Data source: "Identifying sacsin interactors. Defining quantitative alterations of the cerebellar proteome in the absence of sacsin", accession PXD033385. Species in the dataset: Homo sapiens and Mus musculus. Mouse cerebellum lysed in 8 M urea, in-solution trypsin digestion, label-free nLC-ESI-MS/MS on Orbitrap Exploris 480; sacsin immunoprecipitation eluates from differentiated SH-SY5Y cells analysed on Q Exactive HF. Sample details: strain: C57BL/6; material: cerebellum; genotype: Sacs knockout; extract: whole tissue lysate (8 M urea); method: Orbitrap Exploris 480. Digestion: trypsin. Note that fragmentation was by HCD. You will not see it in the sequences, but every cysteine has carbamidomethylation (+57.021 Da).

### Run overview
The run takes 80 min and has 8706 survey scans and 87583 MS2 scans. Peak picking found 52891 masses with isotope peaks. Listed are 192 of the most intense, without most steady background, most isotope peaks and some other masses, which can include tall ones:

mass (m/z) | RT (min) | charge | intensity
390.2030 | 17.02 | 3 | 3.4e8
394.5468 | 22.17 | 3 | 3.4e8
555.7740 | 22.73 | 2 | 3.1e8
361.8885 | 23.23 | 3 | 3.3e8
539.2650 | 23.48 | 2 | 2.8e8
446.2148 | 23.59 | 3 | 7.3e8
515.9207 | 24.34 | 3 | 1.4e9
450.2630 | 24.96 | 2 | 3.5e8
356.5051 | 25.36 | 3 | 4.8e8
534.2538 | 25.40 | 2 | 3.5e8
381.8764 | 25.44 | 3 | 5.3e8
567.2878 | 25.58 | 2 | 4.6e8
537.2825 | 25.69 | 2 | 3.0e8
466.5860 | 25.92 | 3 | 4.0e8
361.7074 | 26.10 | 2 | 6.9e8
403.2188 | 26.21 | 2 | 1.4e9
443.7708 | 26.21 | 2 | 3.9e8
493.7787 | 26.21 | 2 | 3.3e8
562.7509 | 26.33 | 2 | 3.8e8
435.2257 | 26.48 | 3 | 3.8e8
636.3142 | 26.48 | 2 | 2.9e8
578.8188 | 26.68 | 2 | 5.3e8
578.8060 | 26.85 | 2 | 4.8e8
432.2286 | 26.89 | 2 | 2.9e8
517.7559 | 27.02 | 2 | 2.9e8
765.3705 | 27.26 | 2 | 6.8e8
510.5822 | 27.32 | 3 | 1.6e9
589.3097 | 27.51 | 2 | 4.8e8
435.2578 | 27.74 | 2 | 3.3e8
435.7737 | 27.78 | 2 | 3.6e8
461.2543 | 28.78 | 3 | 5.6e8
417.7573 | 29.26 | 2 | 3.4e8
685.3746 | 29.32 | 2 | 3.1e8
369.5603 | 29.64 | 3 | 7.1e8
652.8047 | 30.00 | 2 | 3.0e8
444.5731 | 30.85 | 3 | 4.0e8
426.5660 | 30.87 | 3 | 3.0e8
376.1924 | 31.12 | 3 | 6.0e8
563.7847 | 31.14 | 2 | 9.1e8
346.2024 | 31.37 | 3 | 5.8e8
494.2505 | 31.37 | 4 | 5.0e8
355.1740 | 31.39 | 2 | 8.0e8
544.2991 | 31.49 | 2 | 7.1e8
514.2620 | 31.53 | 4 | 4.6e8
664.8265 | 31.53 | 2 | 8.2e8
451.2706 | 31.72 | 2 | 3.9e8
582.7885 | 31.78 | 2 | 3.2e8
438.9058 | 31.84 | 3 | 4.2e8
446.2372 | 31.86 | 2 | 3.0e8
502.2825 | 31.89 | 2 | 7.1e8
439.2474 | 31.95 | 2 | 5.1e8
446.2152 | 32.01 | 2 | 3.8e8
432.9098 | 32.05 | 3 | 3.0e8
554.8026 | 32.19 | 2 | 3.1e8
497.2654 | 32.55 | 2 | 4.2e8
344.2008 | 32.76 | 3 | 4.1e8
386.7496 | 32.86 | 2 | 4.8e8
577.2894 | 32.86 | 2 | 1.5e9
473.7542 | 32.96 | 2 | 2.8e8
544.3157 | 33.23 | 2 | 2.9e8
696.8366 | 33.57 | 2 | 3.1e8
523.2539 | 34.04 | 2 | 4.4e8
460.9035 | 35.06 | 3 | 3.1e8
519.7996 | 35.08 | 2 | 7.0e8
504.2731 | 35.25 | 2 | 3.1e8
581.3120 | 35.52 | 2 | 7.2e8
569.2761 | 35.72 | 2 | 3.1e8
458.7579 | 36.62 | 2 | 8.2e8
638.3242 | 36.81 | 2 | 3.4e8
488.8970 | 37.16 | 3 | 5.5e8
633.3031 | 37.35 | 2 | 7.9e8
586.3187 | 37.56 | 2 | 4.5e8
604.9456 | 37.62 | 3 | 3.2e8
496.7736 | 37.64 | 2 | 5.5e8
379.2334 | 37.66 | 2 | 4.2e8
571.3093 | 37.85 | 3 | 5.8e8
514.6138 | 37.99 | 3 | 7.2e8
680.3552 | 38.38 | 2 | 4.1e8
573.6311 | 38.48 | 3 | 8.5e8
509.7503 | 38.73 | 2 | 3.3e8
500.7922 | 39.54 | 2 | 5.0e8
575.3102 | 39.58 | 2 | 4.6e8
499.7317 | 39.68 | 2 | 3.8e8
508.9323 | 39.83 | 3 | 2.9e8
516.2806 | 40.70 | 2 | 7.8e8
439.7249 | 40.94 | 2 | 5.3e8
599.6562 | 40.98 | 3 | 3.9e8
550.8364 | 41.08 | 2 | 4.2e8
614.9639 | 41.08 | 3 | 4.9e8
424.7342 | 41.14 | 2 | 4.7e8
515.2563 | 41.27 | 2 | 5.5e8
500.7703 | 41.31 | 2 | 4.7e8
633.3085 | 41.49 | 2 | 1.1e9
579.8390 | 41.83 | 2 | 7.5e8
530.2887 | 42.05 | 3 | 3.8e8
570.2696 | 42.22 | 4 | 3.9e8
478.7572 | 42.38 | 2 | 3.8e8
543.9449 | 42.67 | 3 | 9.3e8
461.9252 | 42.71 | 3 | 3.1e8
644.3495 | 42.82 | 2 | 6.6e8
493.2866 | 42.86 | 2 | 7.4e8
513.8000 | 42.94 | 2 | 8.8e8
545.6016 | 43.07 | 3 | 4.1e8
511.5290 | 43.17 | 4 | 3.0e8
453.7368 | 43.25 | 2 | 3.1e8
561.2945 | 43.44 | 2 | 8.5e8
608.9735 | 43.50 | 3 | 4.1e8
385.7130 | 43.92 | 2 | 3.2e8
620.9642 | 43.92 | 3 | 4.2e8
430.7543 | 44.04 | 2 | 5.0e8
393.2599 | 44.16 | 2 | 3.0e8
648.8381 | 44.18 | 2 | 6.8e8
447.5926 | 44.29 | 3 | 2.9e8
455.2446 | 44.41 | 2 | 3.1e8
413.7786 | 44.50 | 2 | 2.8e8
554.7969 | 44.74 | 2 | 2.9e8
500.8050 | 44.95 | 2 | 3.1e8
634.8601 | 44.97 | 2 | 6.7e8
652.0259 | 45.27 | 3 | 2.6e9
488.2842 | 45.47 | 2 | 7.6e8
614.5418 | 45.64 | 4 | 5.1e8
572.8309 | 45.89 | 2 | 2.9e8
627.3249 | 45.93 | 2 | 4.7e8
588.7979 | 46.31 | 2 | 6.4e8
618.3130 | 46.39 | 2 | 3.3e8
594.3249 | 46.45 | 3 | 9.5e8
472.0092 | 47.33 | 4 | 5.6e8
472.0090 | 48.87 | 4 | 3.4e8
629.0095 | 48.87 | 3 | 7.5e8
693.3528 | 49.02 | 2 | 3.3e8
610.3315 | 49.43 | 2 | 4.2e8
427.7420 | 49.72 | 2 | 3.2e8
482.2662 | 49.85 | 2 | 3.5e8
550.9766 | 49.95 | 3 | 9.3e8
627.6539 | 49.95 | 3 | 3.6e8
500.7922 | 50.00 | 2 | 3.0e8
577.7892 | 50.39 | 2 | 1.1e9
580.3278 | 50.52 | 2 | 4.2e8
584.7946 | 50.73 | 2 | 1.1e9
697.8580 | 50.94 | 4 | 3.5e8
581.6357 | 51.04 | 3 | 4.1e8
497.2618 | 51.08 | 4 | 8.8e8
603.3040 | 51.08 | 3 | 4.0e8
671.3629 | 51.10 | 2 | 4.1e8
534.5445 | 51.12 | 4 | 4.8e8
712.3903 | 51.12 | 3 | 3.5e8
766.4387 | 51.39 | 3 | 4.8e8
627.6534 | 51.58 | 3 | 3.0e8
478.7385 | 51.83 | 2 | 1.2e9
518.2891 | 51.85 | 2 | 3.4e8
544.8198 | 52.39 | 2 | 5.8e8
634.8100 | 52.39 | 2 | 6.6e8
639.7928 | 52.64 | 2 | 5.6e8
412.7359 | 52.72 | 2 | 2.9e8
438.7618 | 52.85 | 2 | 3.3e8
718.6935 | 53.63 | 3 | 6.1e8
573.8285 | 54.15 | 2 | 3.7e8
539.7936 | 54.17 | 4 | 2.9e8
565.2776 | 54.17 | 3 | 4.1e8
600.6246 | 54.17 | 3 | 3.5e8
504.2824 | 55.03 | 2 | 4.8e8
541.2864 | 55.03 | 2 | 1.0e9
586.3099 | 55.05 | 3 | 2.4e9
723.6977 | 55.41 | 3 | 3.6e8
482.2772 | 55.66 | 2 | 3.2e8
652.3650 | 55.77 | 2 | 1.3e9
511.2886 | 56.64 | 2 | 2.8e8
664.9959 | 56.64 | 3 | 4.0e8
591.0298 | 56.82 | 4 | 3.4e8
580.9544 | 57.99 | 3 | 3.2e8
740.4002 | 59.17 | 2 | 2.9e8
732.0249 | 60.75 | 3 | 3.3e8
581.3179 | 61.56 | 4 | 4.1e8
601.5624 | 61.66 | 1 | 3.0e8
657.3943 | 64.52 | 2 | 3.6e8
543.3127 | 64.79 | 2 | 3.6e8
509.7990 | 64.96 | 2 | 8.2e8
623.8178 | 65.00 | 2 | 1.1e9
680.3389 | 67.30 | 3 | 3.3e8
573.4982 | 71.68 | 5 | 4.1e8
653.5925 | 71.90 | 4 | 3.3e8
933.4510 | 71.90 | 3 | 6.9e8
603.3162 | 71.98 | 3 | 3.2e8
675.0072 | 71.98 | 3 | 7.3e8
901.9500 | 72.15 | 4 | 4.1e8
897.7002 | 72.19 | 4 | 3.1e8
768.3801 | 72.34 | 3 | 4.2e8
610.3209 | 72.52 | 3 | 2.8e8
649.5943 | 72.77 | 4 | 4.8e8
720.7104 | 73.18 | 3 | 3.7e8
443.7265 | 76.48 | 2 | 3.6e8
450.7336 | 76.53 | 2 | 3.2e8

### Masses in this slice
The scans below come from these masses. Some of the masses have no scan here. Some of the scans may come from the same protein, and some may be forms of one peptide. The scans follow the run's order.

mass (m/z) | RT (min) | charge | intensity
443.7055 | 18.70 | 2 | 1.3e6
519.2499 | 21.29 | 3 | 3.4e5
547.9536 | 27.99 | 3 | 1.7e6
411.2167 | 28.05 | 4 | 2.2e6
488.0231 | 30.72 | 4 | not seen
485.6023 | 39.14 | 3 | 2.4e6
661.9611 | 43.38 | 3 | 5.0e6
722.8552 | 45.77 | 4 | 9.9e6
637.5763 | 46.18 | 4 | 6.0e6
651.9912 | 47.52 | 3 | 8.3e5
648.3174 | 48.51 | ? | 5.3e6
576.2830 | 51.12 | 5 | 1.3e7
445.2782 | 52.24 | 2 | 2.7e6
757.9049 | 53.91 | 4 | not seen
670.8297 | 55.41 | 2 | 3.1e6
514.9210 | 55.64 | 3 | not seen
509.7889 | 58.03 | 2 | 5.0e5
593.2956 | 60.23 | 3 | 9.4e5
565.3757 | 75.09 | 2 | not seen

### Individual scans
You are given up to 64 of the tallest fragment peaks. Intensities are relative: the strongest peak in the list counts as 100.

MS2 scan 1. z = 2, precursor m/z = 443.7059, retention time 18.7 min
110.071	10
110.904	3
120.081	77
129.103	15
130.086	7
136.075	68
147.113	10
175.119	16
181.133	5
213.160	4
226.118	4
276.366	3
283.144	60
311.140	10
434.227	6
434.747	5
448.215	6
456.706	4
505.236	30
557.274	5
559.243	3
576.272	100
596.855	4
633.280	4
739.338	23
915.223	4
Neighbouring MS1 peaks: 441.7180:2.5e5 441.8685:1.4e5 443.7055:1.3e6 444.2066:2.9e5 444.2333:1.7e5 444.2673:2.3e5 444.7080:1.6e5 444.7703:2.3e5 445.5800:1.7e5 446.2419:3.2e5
Likeliest peptide: FYAGGSER [99%]
Protein: NSFL1 cofactor p47 (Nsfl1c, Q9CZ44)
Peak labels: immonium F = 120.081 | immonium Y = 136.075 | y1+ = 175.119 | a2+ = 283.144 | b2+ = 311.140 | y4+ = 448.215 | y5+ = 505.236 | y6-NH3+ = 559.243 | y6+ = 576.272 | y7+ = 739.338

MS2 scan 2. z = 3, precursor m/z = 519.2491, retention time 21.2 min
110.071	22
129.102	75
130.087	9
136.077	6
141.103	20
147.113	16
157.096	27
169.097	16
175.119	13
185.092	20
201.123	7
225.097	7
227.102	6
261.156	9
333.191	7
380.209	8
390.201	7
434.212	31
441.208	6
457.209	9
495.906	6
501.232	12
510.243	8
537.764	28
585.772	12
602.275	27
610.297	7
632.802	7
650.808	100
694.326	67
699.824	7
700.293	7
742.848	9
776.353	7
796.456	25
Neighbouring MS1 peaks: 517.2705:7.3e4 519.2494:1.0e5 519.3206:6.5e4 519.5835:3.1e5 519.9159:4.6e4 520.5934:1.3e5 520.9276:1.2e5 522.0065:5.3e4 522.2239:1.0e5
Likeliest peptide: APSPEAEDEEVARR [99%]
Protein: Retinol dehydrogenase 13 (Rdh13, Q8CEE7)
Peak labels: a2+ = 141.103 | int. PS-CO = 157.096 | b2+ = 169.097 | y1+ = 175.119 | int. PS = 185.092 | int. PE = 227.102 | y6++ = 380.209 | y11+++ = 434.212 | y9++ = 537.764 | y10++ = 602.275 | y11++ = 650.808 | y12++ = 694.326 | y13++ = 742.848

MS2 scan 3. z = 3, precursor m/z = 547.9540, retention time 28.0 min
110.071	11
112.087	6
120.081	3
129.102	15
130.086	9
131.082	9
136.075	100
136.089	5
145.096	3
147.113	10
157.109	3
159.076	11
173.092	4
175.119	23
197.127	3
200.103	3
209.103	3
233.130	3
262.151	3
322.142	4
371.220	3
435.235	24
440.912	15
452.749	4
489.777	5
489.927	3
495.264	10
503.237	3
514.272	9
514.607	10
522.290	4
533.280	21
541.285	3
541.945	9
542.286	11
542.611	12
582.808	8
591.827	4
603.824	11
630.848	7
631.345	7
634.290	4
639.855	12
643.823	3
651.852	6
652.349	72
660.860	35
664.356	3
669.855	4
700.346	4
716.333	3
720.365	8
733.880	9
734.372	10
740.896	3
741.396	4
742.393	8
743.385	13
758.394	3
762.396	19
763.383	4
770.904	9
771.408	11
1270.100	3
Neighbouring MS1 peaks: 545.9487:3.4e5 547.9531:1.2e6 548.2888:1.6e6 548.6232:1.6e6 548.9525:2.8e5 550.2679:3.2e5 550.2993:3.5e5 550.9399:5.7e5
Likeliest peptide: TGYPYRYPALRER [99%]
Protein: Alpha-adducin (Add1, Q9QYC0)
Peak labels: immonium R-NH3 = 112.087 | a2+ = 131.082 | immonium Y = 136.075 | y1-H2O+ = 157.109 | b2+ = 159.076 | y1+ = 175.119 | b3+ = 322.142 | y6++ = 371.220 | y10+++ = 440.912 | y7++ = 452.749 | y11+++ = 495.264 | y12+++ = 514.272 | y12+++ isotope = 514.607 | y8-NH3++ = 522.290 | precursor-H2O+++ = 541.945 | y9-NH3++ = 603.824 | y10-H2O++ = 651.852 | y10-NH3++ = 652.349 | y10++ = 660.860 | b11++ = 669.855 | y11-NH3++ = 733.880 | b12++ = 734.372 | y11++ = 742.393 | y12-NH3++ = 762.396 | y12++ = 770.904 | y12++ isotope = 771.408

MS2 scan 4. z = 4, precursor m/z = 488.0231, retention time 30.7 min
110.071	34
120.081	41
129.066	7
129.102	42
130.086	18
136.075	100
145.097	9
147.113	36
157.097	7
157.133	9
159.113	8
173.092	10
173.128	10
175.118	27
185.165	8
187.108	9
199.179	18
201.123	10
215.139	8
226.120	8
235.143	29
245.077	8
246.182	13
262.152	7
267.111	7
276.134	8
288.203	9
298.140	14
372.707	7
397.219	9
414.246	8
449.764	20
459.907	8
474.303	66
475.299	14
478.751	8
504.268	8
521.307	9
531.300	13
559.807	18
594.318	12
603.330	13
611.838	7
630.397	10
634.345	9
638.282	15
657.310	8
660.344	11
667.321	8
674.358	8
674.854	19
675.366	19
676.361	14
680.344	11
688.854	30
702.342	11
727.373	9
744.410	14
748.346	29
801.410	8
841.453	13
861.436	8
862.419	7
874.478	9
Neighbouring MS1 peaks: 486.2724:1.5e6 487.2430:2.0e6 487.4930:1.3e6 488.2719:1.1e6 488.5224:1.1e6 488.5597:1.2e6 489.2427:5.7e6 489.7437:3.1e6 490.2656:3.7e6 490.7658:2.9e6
Likeliest peptide: RRVTVNTAYGSNGVSVLR [99%]
Protein: Neuroplastin (Nptn, P97300)
Peak labels: immonium Y = 136.075 | y1+ = 175.118 | y2+ = 288.203 | b7++ = 414.246 | b8++ = 449.764 | y4+ = 474.303 | b9++ = 531.300 | b10++ = 559.807 | b11-H2O++ = 594.318 | y6+ = 630.397 | b12++ = 660.344 | b13-NH3++ = 680.344 | b13++ = 688.854

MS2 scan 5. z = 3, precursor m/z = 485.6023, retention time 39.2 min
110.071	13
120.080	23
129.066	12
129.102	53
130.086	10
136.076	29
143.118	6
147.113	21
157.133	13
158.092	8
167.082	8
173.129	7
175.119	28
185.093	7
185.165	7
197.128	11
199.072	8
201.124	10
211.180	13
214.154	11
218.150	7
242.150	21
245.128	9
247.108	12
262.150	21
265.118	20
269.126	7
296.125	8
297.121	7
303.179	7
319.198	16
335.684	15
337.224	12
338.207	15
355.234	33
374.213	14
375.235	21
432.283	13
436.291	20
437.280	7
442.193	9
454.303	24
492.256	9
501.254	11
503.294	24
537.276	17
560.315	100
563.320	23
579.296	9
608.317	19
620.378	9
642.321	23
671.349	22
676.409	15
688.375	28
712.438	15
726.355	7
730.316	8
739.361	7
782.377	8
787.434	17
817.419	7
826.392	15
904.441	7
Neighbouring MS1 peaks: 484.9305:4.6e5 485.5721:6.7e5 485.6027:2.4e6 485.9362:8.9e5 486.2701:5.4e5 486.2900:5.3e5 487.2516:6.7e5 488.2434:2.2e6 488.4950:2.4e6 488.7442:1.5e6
Likeliest peptide: QLIVPSEQGGALSR [99%]
Protein: AP-3 complex subunit beta-2 (Ap3b2, Q9JME5)
Peak labels: y1-NH3+ = 158.092 | int. PS-H2O = 167.082 | int. LS-CO = 173.129 | y1+ = 175.119 | int. PS = 185.093 | int. VP = 197.128 | int. LS = 201.124 | a2+ = 214.154 | b2+ = 242.150 | y2-NH3+ = 245.128 | y2+ = 262.150 | y7-H2O++ = 335.684 | b3-H2O+ = 337.224 | b3-NH3+ = 338.207 | b3+ = 355.234 | y3+ = 375.235 | b4-H2O+ = 436.291 | b4-NH3+ = 437.280 | int. PSEQ = 442.193 | b4+ = 454.303 | y10++ = 501.254 | y5+ = 503.294 | y6+ = 560.315 | b6-H2O+ = 620.378 | y7-NH3+ = 671.349 | y7+ = 688.375 | y8+ = 817.419 | y9+ = 904.441
Likely interfering peptide: AGAGSATLSMAYAGAR/3 at m/z 485.57, with b2+ = 129.066 | y3+ = 303.179 | y4+ = 374.213 | y5+ = 537.276 | y6+ = 608.317 | y8+ = 826.392

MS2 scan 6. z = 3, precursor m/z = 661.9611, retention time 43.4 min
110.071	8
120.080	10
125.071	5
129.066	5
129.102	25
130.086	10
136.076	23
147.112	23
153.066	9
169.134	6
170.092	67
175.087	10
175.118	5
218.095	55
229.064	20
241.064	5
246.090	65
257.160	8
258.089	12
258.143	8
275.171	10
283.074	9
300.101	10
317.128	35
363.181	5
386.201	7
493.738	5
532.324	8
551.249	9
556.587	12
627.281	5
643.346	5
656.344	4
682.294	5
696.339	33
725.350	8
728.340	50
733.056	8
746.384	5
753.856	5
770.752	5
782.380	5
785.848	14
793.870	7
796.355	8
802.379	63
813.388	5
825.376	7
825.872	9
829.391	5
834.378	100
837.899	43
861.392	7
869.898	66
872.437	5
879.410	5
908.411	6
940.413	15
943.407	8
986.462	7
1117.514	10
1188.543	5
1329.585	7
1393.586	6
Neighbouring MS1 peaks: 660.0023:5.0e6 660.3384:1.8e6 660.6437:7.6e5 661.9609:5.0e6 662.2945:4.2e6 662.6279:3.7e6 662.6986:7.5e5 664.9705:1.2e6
Likeliest peptide: NMAPDLRQDFNMM[Oxidation]EQK [90%]; or NMAPDLRQDFNM[Oxidation]MEQK [10%]
Protein: Alpha-adducin (Add1, Q9QYC0)
Peak labels, taking the likeliest candidate: immonium F = 120.080 | y1-H2O+ = 129.102 | y1-NH3+ = 130.086 | y1+ = 147.112 | a2+ = 218.095 | b2-NH3+ = 229.064 | b2+ = 246.090 | y2-H2O+ = 257.160 | y2-NH3+ = 258.143 | y2+ = 275.171 | b3-NH3+ = 300.101 | b3+ = 317.128 | y3-H2O+ = 386.201 | y4+ = 551.249 | y13+++ = 556.587 | y5+ = 682.294 | y11-CH4SO++ = 696.339 | y11++ = 728.340 | y12-CH4SO++ = 753.856 | y12++ = 785.848 | y13-CH4SO++ = 802.379 | y13-H2O++ = 825.376 | y13-NH3++ = 825.872 | y13++ = 834.378 | y14-CH4SO++ = 837.899 | y14-NH3++ = 861.392 | y14++ = 869.898 | y7+ = 943.407 | b10+ = 1188.543

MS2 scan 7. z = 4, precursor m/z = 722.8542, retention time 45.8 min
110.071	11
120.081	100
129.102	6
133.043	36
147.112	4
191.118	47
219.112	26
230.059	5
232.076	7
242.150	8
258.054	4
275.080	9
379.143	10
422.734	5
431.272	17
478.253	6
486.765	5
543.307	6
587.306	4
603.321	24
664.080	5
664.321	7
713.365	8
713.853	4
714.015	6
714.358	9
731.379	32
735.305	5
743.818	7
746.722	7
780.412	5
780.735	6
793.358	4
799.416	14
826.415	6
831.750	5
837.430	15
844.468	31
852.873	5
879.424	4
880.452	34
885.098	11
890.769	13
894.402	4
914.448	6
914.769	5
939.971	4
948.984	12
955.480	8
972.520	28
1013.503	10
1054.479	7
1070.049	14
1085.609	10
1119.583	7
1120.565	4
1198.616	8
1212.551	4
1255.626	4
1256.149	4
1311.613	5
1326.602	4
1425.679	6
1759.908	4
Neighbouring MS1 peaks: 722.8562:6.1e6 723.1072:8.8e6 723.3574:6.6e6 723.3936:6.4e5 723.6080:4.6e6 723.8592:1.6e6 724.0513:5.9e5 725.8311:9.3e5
Likeliest peptide: FACNGTVIEHPEYGEVIQLQGDQRK [99%]
Protein: Eukaryotic translation initiation factor 1 (Eif1, P48024) (or a close relative)
Peak labels: immonium H = 110.071 | immonium F = 120.081 | y1-H2O+ = 129.102 | immonium C(cam) = 133.043 | y1+ = 147.112 | a2+ = 191.118 | b2+ = 219.112 | int. AC = 232.076 | int. IQ = 242.150 | int. CN = 275.080 | b3+ = 379.143 | y7++ = 422.734 | y3+ = 431.272 | y8-NH3++ = 478.253 | y8++ = 486.765 | y9++ = 543.307 | y15+++ = 587.306 | y5+ = 603.321 | y6-H2O+ = 713.365 | y6-NH3+ = 714.358 | y6+ = 731.379 | y19+++ = 746.722 | y20+++ = 780.412 | y21+++ = 799.416 | y22+++ = 837.430 | y7+ = 844.468 | b15++ = 852.873 | y15++ = 880.452 | y23+++ = 890.769 | y24+++ = 914.448 | b24+++ = 914.769 | y16-H2O++ = 939.971 | y16++ = 948.984 | y8+ = 972.520 | y17++ = 1013.503 | y18++ = 1070.049 | y9+ = 1085.609 | y19++ = 1119.583 | y21++ = 1198.616 | y22++ = 1255.626 | y15+ = 1759.908

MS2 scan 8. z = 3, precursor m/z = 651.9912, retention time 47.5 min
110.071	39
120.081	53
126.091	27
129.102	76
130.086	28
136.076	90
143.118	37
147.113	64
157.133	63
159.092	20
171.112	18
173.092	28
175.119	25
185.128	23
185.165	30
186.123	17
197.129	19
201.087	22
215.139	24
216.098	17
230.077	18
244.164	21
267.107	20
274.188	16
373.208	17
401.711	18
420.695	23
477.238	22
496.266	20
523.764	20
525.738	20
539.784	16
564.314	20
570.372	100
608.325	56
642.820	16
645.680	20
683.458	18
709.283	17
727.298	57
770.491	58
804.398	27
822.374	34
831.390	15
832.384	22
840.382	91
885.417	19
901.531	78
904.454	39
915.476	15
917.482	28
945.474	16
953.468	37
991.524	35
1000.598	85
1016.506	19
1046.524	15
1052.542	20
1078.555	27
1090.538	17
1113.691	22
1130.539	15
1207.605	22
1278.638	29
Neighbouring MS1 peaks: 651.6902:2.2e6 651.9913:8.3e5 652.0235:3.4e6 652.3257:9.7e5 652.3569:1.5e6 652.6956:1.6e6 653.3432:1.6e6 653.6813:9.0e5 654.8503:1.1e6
Likeliest peptide: ALYDNVAESPDELSFRK [90%]
Protein: Breast cancer anti-estrogen resistance protein 1 (Bcar1, Q61140)
Peak labels: immonium F = 120.081 | y1-H2O+ = 129.102 | y1-NH3+ = 130.086 | immonium Y = 136.076 | y1+ = 147.113 | a2+ = 157.133 | b2+ = 185.128 | int. ELSF = 477.238 | y8++ = 496.266 | y9++ = 539.784 | y15++ = 885.417 | y8+ = 991.524 | y9+ = 1078.555 | y10+ = 1207.605 | y11+ = 1278.638
Likely interfering peptide: EHSSTANIIVMSLPVARK/3 at m/z 651.69, with b2+ = 267.107 | y5+ = 570.372 | y6+ = 683.458 | b7+ = 727.298 | y7+ = 770.491 | b8+ = 840.382 | y8+ = 901.531 | b9+ = 953.468 | y9+ = 1000.598 | b10+ = 1052.542 | y10+ = 1113.691

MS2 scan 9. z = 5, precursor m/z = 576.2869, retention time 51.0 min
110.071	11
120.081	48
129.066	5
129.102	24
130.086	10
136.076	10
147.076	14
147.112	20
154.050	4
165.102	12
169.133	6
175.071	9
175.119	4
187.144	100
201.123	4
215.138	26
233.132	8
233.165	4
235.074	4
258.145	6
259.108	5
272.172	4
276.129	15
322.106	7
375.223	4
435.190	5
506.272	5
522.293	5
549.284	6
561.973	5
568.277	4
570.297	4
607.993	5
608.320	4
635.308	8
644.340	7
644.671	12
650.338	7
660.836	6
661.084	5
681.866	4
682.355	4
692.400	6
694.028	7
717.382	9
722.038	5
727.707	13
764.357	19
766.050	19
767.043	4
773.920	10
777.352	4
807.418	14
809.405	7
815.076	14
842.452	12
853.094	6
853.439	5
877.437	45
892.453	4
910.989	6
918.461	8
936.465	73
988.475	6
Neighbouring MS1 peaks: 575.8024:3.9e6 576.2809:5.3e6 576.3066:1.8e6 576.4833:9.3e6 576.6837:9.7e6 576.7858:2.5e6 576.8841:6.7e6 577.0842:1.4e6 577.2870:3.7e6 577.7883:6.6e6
Likeliest peptide: SSM[Oxidation]LFDTMQHHLALNRDLTTSSVEK [90%]
Protein: Microtubule-associated protein 1B (Map1b, P14873)
Peak labels: immonium H = 110.071 | immonium F = 120.081 | y1-H2O+ = 129.102 | y1-NH3+ = 130.086 | a2+ = 147.076 | y1+ = 147.112 | b2+ = 175.071 | y2-H2O+ = 258.145 | b3+ = 322.106 | y3+ = 375.223 | b4+ = 435.190 | y5+ = 549.284 | y15+++ = 561.973 | y6+ = 650.338 | y12++ = 681.866 | y18+++ = 694.028 | y13++ = 717.382 | y19+++ = 727.707 | y20+++ = 766.050 | y14++ = 773.920 | y21+++ = 815.076 | y15++ = 842.452 | y16++ = 910.989

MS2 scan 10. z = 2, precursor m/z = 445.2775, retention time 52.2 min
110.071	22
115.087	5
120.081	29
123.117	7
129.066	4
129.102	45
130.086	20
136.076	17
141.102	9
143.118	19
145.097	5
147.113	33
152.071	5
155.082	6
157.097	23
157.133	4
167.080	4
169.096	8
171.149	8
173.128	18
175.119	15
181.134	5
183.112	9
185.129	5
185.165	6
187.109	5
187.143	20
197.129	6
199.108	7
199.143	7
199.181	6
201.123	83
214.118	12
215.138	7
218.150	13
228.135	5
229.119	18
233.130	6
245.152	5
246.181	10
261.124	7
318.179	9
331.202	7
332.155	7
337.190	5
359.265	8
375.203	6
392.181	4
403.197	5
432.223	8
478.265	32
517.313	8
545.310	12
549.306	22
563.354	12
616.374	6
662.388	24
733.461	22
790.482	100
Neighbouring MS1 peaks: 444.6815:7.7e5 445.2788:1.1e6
Likeliest peptide: VGGLGFLVK [99%]
Protein: Nitric oxide synthase 1 (Nos1, Q9Z0J4)
Peak labels: immonium F = 120.081 | a2+ = 129.102 | y1-NH3+ = 130.086 | y1+ = 147.113 | b2+ = 157.097 | b3+ = 214.118 | int. GGL = 228.135 | y2+ = 246.181 | int. LGF = 318.179 | y3+ = 359.265 | int. GLGF = 375.203 | y5+ = 563.354 | y7+ = 733.461 | y8+ = 790.482

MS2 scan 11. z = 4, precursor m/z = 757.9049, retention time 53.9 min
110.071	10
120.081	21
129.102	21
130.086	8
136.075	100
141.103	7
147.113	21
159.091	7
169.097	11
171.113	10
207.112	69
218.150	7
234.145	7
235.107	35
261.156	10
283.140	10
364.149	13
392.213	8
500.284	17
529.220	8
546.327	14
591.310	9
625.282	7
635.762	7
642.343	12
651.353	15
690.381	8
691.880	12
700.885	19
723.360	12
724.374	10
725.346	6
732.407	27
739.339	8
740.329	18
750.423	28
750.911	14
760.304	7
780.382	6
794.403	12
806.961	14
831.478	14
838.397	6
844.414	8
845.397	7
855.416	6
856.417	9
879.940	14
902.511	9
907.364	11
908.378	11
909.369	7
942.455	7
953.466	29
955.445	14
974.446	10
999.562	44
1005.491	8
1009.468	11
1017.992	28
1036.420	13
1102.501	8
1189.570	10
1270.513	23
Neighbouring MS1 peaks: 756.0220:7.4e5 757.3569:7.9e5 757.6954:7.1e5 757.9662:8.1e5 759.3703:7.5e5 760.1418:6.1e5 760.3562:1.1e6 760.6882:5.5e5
Likeliest peptide: ILHHRSDVLETVVLINPSDEAVSTEVR [90%]
Protein: Microtubule-associated protein 1B (Map1b, P14873)
Peak labels: immonium H = 110.071 | y5+ = 591.310 | b11-H2O++ = 642.343 | b11++ = 651.353 | y6+ = 690.381 | b12-H2O++ = 691.880 | b12++ = 700.885 | b13++ = 750.423 | b14++ = 806.961 | y9+ = 1005.491 | y11+ = 1189.570
Likely interfering peptide: AYEFAERCNEPAVWSQLAK/3 at m/z 757.03, with y1+ = 147.113 | y2+ = 218.150 | b2+ = 235.107 | b3+ = 364.149 | y5+ = 546.327 | y6+ = 732.407 | y7+ = 831.478 | y8+ = 902.511 | y9+ = 999.562 | b10+ = 1270.513

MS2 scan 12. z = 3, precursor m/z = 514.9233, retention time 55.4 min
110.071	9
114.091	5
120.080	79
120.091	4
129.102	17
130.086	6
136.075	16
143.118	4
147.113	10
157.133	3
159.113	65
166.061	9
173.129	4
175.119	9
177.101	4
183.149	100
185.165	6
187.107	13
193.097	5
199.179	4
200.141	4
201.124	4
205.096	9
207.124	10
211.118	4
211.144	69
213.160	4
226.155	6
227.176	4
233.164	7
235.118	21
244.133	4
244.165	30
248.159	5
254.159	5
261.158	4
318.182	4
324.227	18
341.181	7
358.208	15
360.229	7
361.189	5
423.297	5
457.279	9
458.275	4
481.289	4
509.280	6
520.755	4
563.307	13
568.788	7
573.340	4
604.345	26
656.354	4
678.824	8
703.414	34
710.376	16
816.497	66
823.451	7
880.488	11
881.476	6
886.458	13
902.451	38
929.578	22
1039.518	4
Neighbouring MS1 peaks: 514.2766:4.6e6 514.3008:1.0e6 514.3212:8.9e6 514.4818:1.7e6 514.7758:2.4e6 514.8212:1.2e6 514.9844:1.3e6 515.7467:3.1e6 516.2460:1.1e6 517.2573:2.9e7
Likeliest peptide: SVGYPHPEW[Oxidation]IWR [15%]; or SVGYPHPEWIW[Oxidation]R [15%]
Protein: Neuroplastin (Nptn, P97300), if the peptide is right
Peak labels, taking the likeliest candidate: immonium H = 110.071 | immonium Y = 136.075 | a2+ = 159.113 | y1+ = 175.119 | b2+ = 187.107 | b3+ = 244.133 | y8++ = 568.788 | y10++ = 678.824 | y6+ = 902.451 | y7+ = 1039.518

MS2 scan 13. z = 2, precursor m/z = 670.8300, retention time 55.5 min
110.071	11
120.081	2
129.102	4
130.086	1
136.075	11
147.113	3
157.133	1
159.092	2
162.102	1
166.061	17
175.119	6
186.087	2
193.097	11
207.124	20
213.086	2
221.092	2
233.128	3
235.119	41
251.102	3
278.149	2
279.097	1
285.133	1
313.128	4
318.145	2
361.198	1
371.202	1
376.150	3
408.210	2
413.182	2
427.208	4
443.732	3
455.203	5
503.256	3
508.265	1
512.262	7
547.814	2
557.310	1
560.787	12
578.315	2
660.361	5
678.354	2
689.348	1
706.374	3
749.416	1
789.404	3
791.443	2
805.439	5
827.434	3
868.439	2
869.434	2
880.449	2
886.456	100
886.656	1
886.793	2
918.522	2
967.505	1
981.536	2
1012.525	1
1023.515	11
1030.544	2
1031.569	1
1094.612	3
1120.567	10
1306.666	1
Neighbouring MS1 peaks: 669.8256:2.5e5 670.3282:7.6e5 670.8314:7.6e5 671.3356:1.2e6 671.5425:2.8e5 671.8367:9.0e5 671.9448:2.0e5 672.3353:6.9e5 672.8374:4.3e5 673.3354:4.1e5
Likeliest peptide: GYPHPEWIWR [99%]
Protein: Neuroplastin (Nptn, P97300)
Peak labels: immonium H = 110.071 | immonium Y = 136.075 | immonium W = 159.092 | y1+ = 175.119 | a2+ = 193.097 | int. PH-CO = 207.124 | b2+ = 221.092 | int. PH = 235.119 | b3+ = 318.145 | y2+ = 361.198 | int. PEW = 413.182 | a4+ = 427.208 | y6++ = 443.732 | b4+ = 455.203 | y7-H2O++ = 503.256 | y7++ = 512.262 | y8++ = 560.787 | y4+ = 660.361 | y5+ = 789.404 | y6-H2O+ = 868.439 | y6-NH3+ = 869.434 | y6+ = 886.456 | y7+ = 1023.515 | y8+ = 1120.567

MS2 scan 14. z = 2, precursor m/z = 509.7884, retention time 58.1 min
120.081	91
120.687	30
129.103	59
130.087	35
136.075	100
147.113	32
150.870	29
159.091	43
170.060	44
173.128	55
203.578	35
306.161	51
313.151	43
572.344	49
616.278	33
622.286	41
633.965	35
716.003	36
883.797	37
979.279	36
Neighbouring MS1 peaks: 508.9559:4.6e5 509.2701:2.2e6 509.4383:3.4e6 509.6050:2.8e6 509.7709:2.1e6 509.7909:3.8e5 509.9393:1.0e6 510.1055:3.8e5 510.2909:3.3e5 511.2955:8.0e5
Likeliest peptide: unknown

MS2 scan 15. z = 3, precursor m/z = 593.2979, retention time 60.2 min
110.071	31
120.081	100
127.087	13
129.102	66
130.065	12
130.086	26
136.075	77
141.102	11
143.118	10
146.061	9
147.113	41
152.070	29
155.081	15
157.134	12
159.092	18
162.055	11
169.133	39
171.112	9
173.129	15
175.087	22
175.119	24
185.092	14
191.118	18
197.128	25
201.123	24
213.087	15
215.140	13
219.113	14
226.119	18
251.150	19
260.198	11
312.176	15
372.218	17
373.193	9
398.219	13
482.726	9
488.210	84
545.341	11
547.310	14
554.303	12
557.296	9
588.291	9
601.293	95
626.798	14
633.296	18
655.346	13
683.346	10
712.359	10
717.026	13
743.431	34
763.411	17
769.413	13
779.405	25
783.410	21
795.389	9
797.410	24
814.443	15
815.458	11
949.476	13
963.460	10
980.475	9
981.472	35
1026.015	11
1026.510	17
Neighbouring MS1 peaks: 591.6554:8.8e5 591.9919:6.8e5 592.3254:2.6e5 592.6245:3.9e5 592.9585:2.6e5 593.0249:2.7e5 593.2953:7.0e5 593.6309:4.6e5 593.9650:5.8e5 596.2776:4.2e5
Likeliest peptide: RTDDIPVW[Oxidation]DQEFLK [25%]
Protein: S-phase kinase-associated protein 1 (Skp1, Q9WTX5), if the peptide is right
Peak labels: immonium F = 120.081 | y1-H2O+ = 129.102 | y1-NH3+ = 130.086 | y1+ = 147.113 | immonium W = 159.092 | y2+ = 260.198 | y7-NH3++ = 482.726 | b4+ = 488.210 | b5+ = 601.293 | y6+ = 779.405 | b7+ = 797.410 | y7-H2O+ = 963.460 | y7+ = 981.472

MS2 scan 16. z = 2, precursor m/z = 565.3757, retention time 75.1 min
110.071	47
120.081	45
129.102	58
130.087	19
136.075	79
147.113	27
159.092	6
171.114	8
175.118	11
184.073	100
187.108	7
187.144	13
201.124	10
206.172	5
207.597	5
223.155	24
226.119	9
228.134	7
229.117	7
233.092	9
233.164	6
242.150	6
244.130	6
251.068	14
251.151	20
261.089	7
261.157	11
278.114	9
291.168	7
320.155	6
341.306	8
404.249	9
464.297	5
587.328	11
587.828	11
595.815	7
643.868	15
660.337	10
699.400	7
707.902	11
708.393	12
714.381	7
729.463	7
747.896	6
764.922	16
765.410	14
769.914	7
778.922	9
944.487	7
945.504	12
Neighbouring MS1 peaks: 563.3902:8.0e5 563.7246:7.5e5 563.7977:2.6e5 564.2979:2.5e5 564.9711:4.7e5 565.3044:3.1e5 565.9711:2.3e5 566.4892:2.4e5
Likeliest peptide: unknown

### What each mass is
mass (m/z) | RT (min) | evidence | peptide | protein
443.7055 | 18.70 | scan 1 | FYAGGSER | Nsfl1c
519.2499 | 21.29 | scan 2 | APSPEAEDEEVARR | Rdh13
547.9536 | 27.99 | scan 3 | TGYPYRYPALRER | Add1
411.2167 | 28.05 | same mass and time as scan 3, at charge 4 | TGYPYRYPALRER | Add1
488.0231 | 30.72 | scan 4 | RRVTVNTAYGSNGVSVLR | Nptn
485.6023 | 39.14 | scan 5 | QLIVPSEQGGALSR | Ap3b2
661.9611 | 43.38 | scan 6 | NMAPDLRQDFNMM[Oxidation]EQK (site uncertain) | Add1
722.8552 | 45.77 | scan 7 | FACNGTVIEHPEYGEVIQLQGDQRK | Eif1 (or a close relative)
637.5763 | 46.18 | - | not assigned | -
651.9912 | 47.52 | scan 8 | ALYDNVAESPDELSFRK | Bcar1
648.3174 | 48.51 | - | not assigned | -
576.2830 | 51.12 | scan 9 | SSM[Oxidation]LFDTMQHHLALNRDLTTSSVEK | Map1b
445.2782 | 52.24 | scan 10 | VGGLGFLVK | Nos1
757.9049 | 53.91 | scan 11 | ILHHRSDVLETVVLINPSDEAVSTEVR | Map1b
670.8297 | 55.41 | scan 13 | GYPHPEWIWR | Nptn
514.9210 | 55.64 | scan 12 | SVGYPHPEW[Oxidation]IWR (only a guess) | Nptn, if the peptide is right
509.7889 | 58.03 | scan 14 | not assigned | -
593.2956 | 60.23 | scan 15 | RTDDIPVW[Oxidation]DQEFLK (only a guess) | Skp1, if the peptide is right
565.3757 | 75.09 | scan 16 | not assigned | -

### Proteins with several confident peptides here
- Scans 3 and 6: 2 peptides of Alpha-adducin (Add1, Q9QYC0). These scans cover residues 40-55 and 391-403 of its 735 residues.
- Scans 4 and 13: 2 peptides of Neuroplastin (Nptn, P97300). These scans cover residues 85-102 and 262-271 of its 397 residues. Scan 12 may belong here too.
- Scans 9 and 11: 2 peptides of Microtubule-associated protein 1B (Map1b, P14873). These scans cover residues 99-125 and 1830-1854 of its 2464 residues.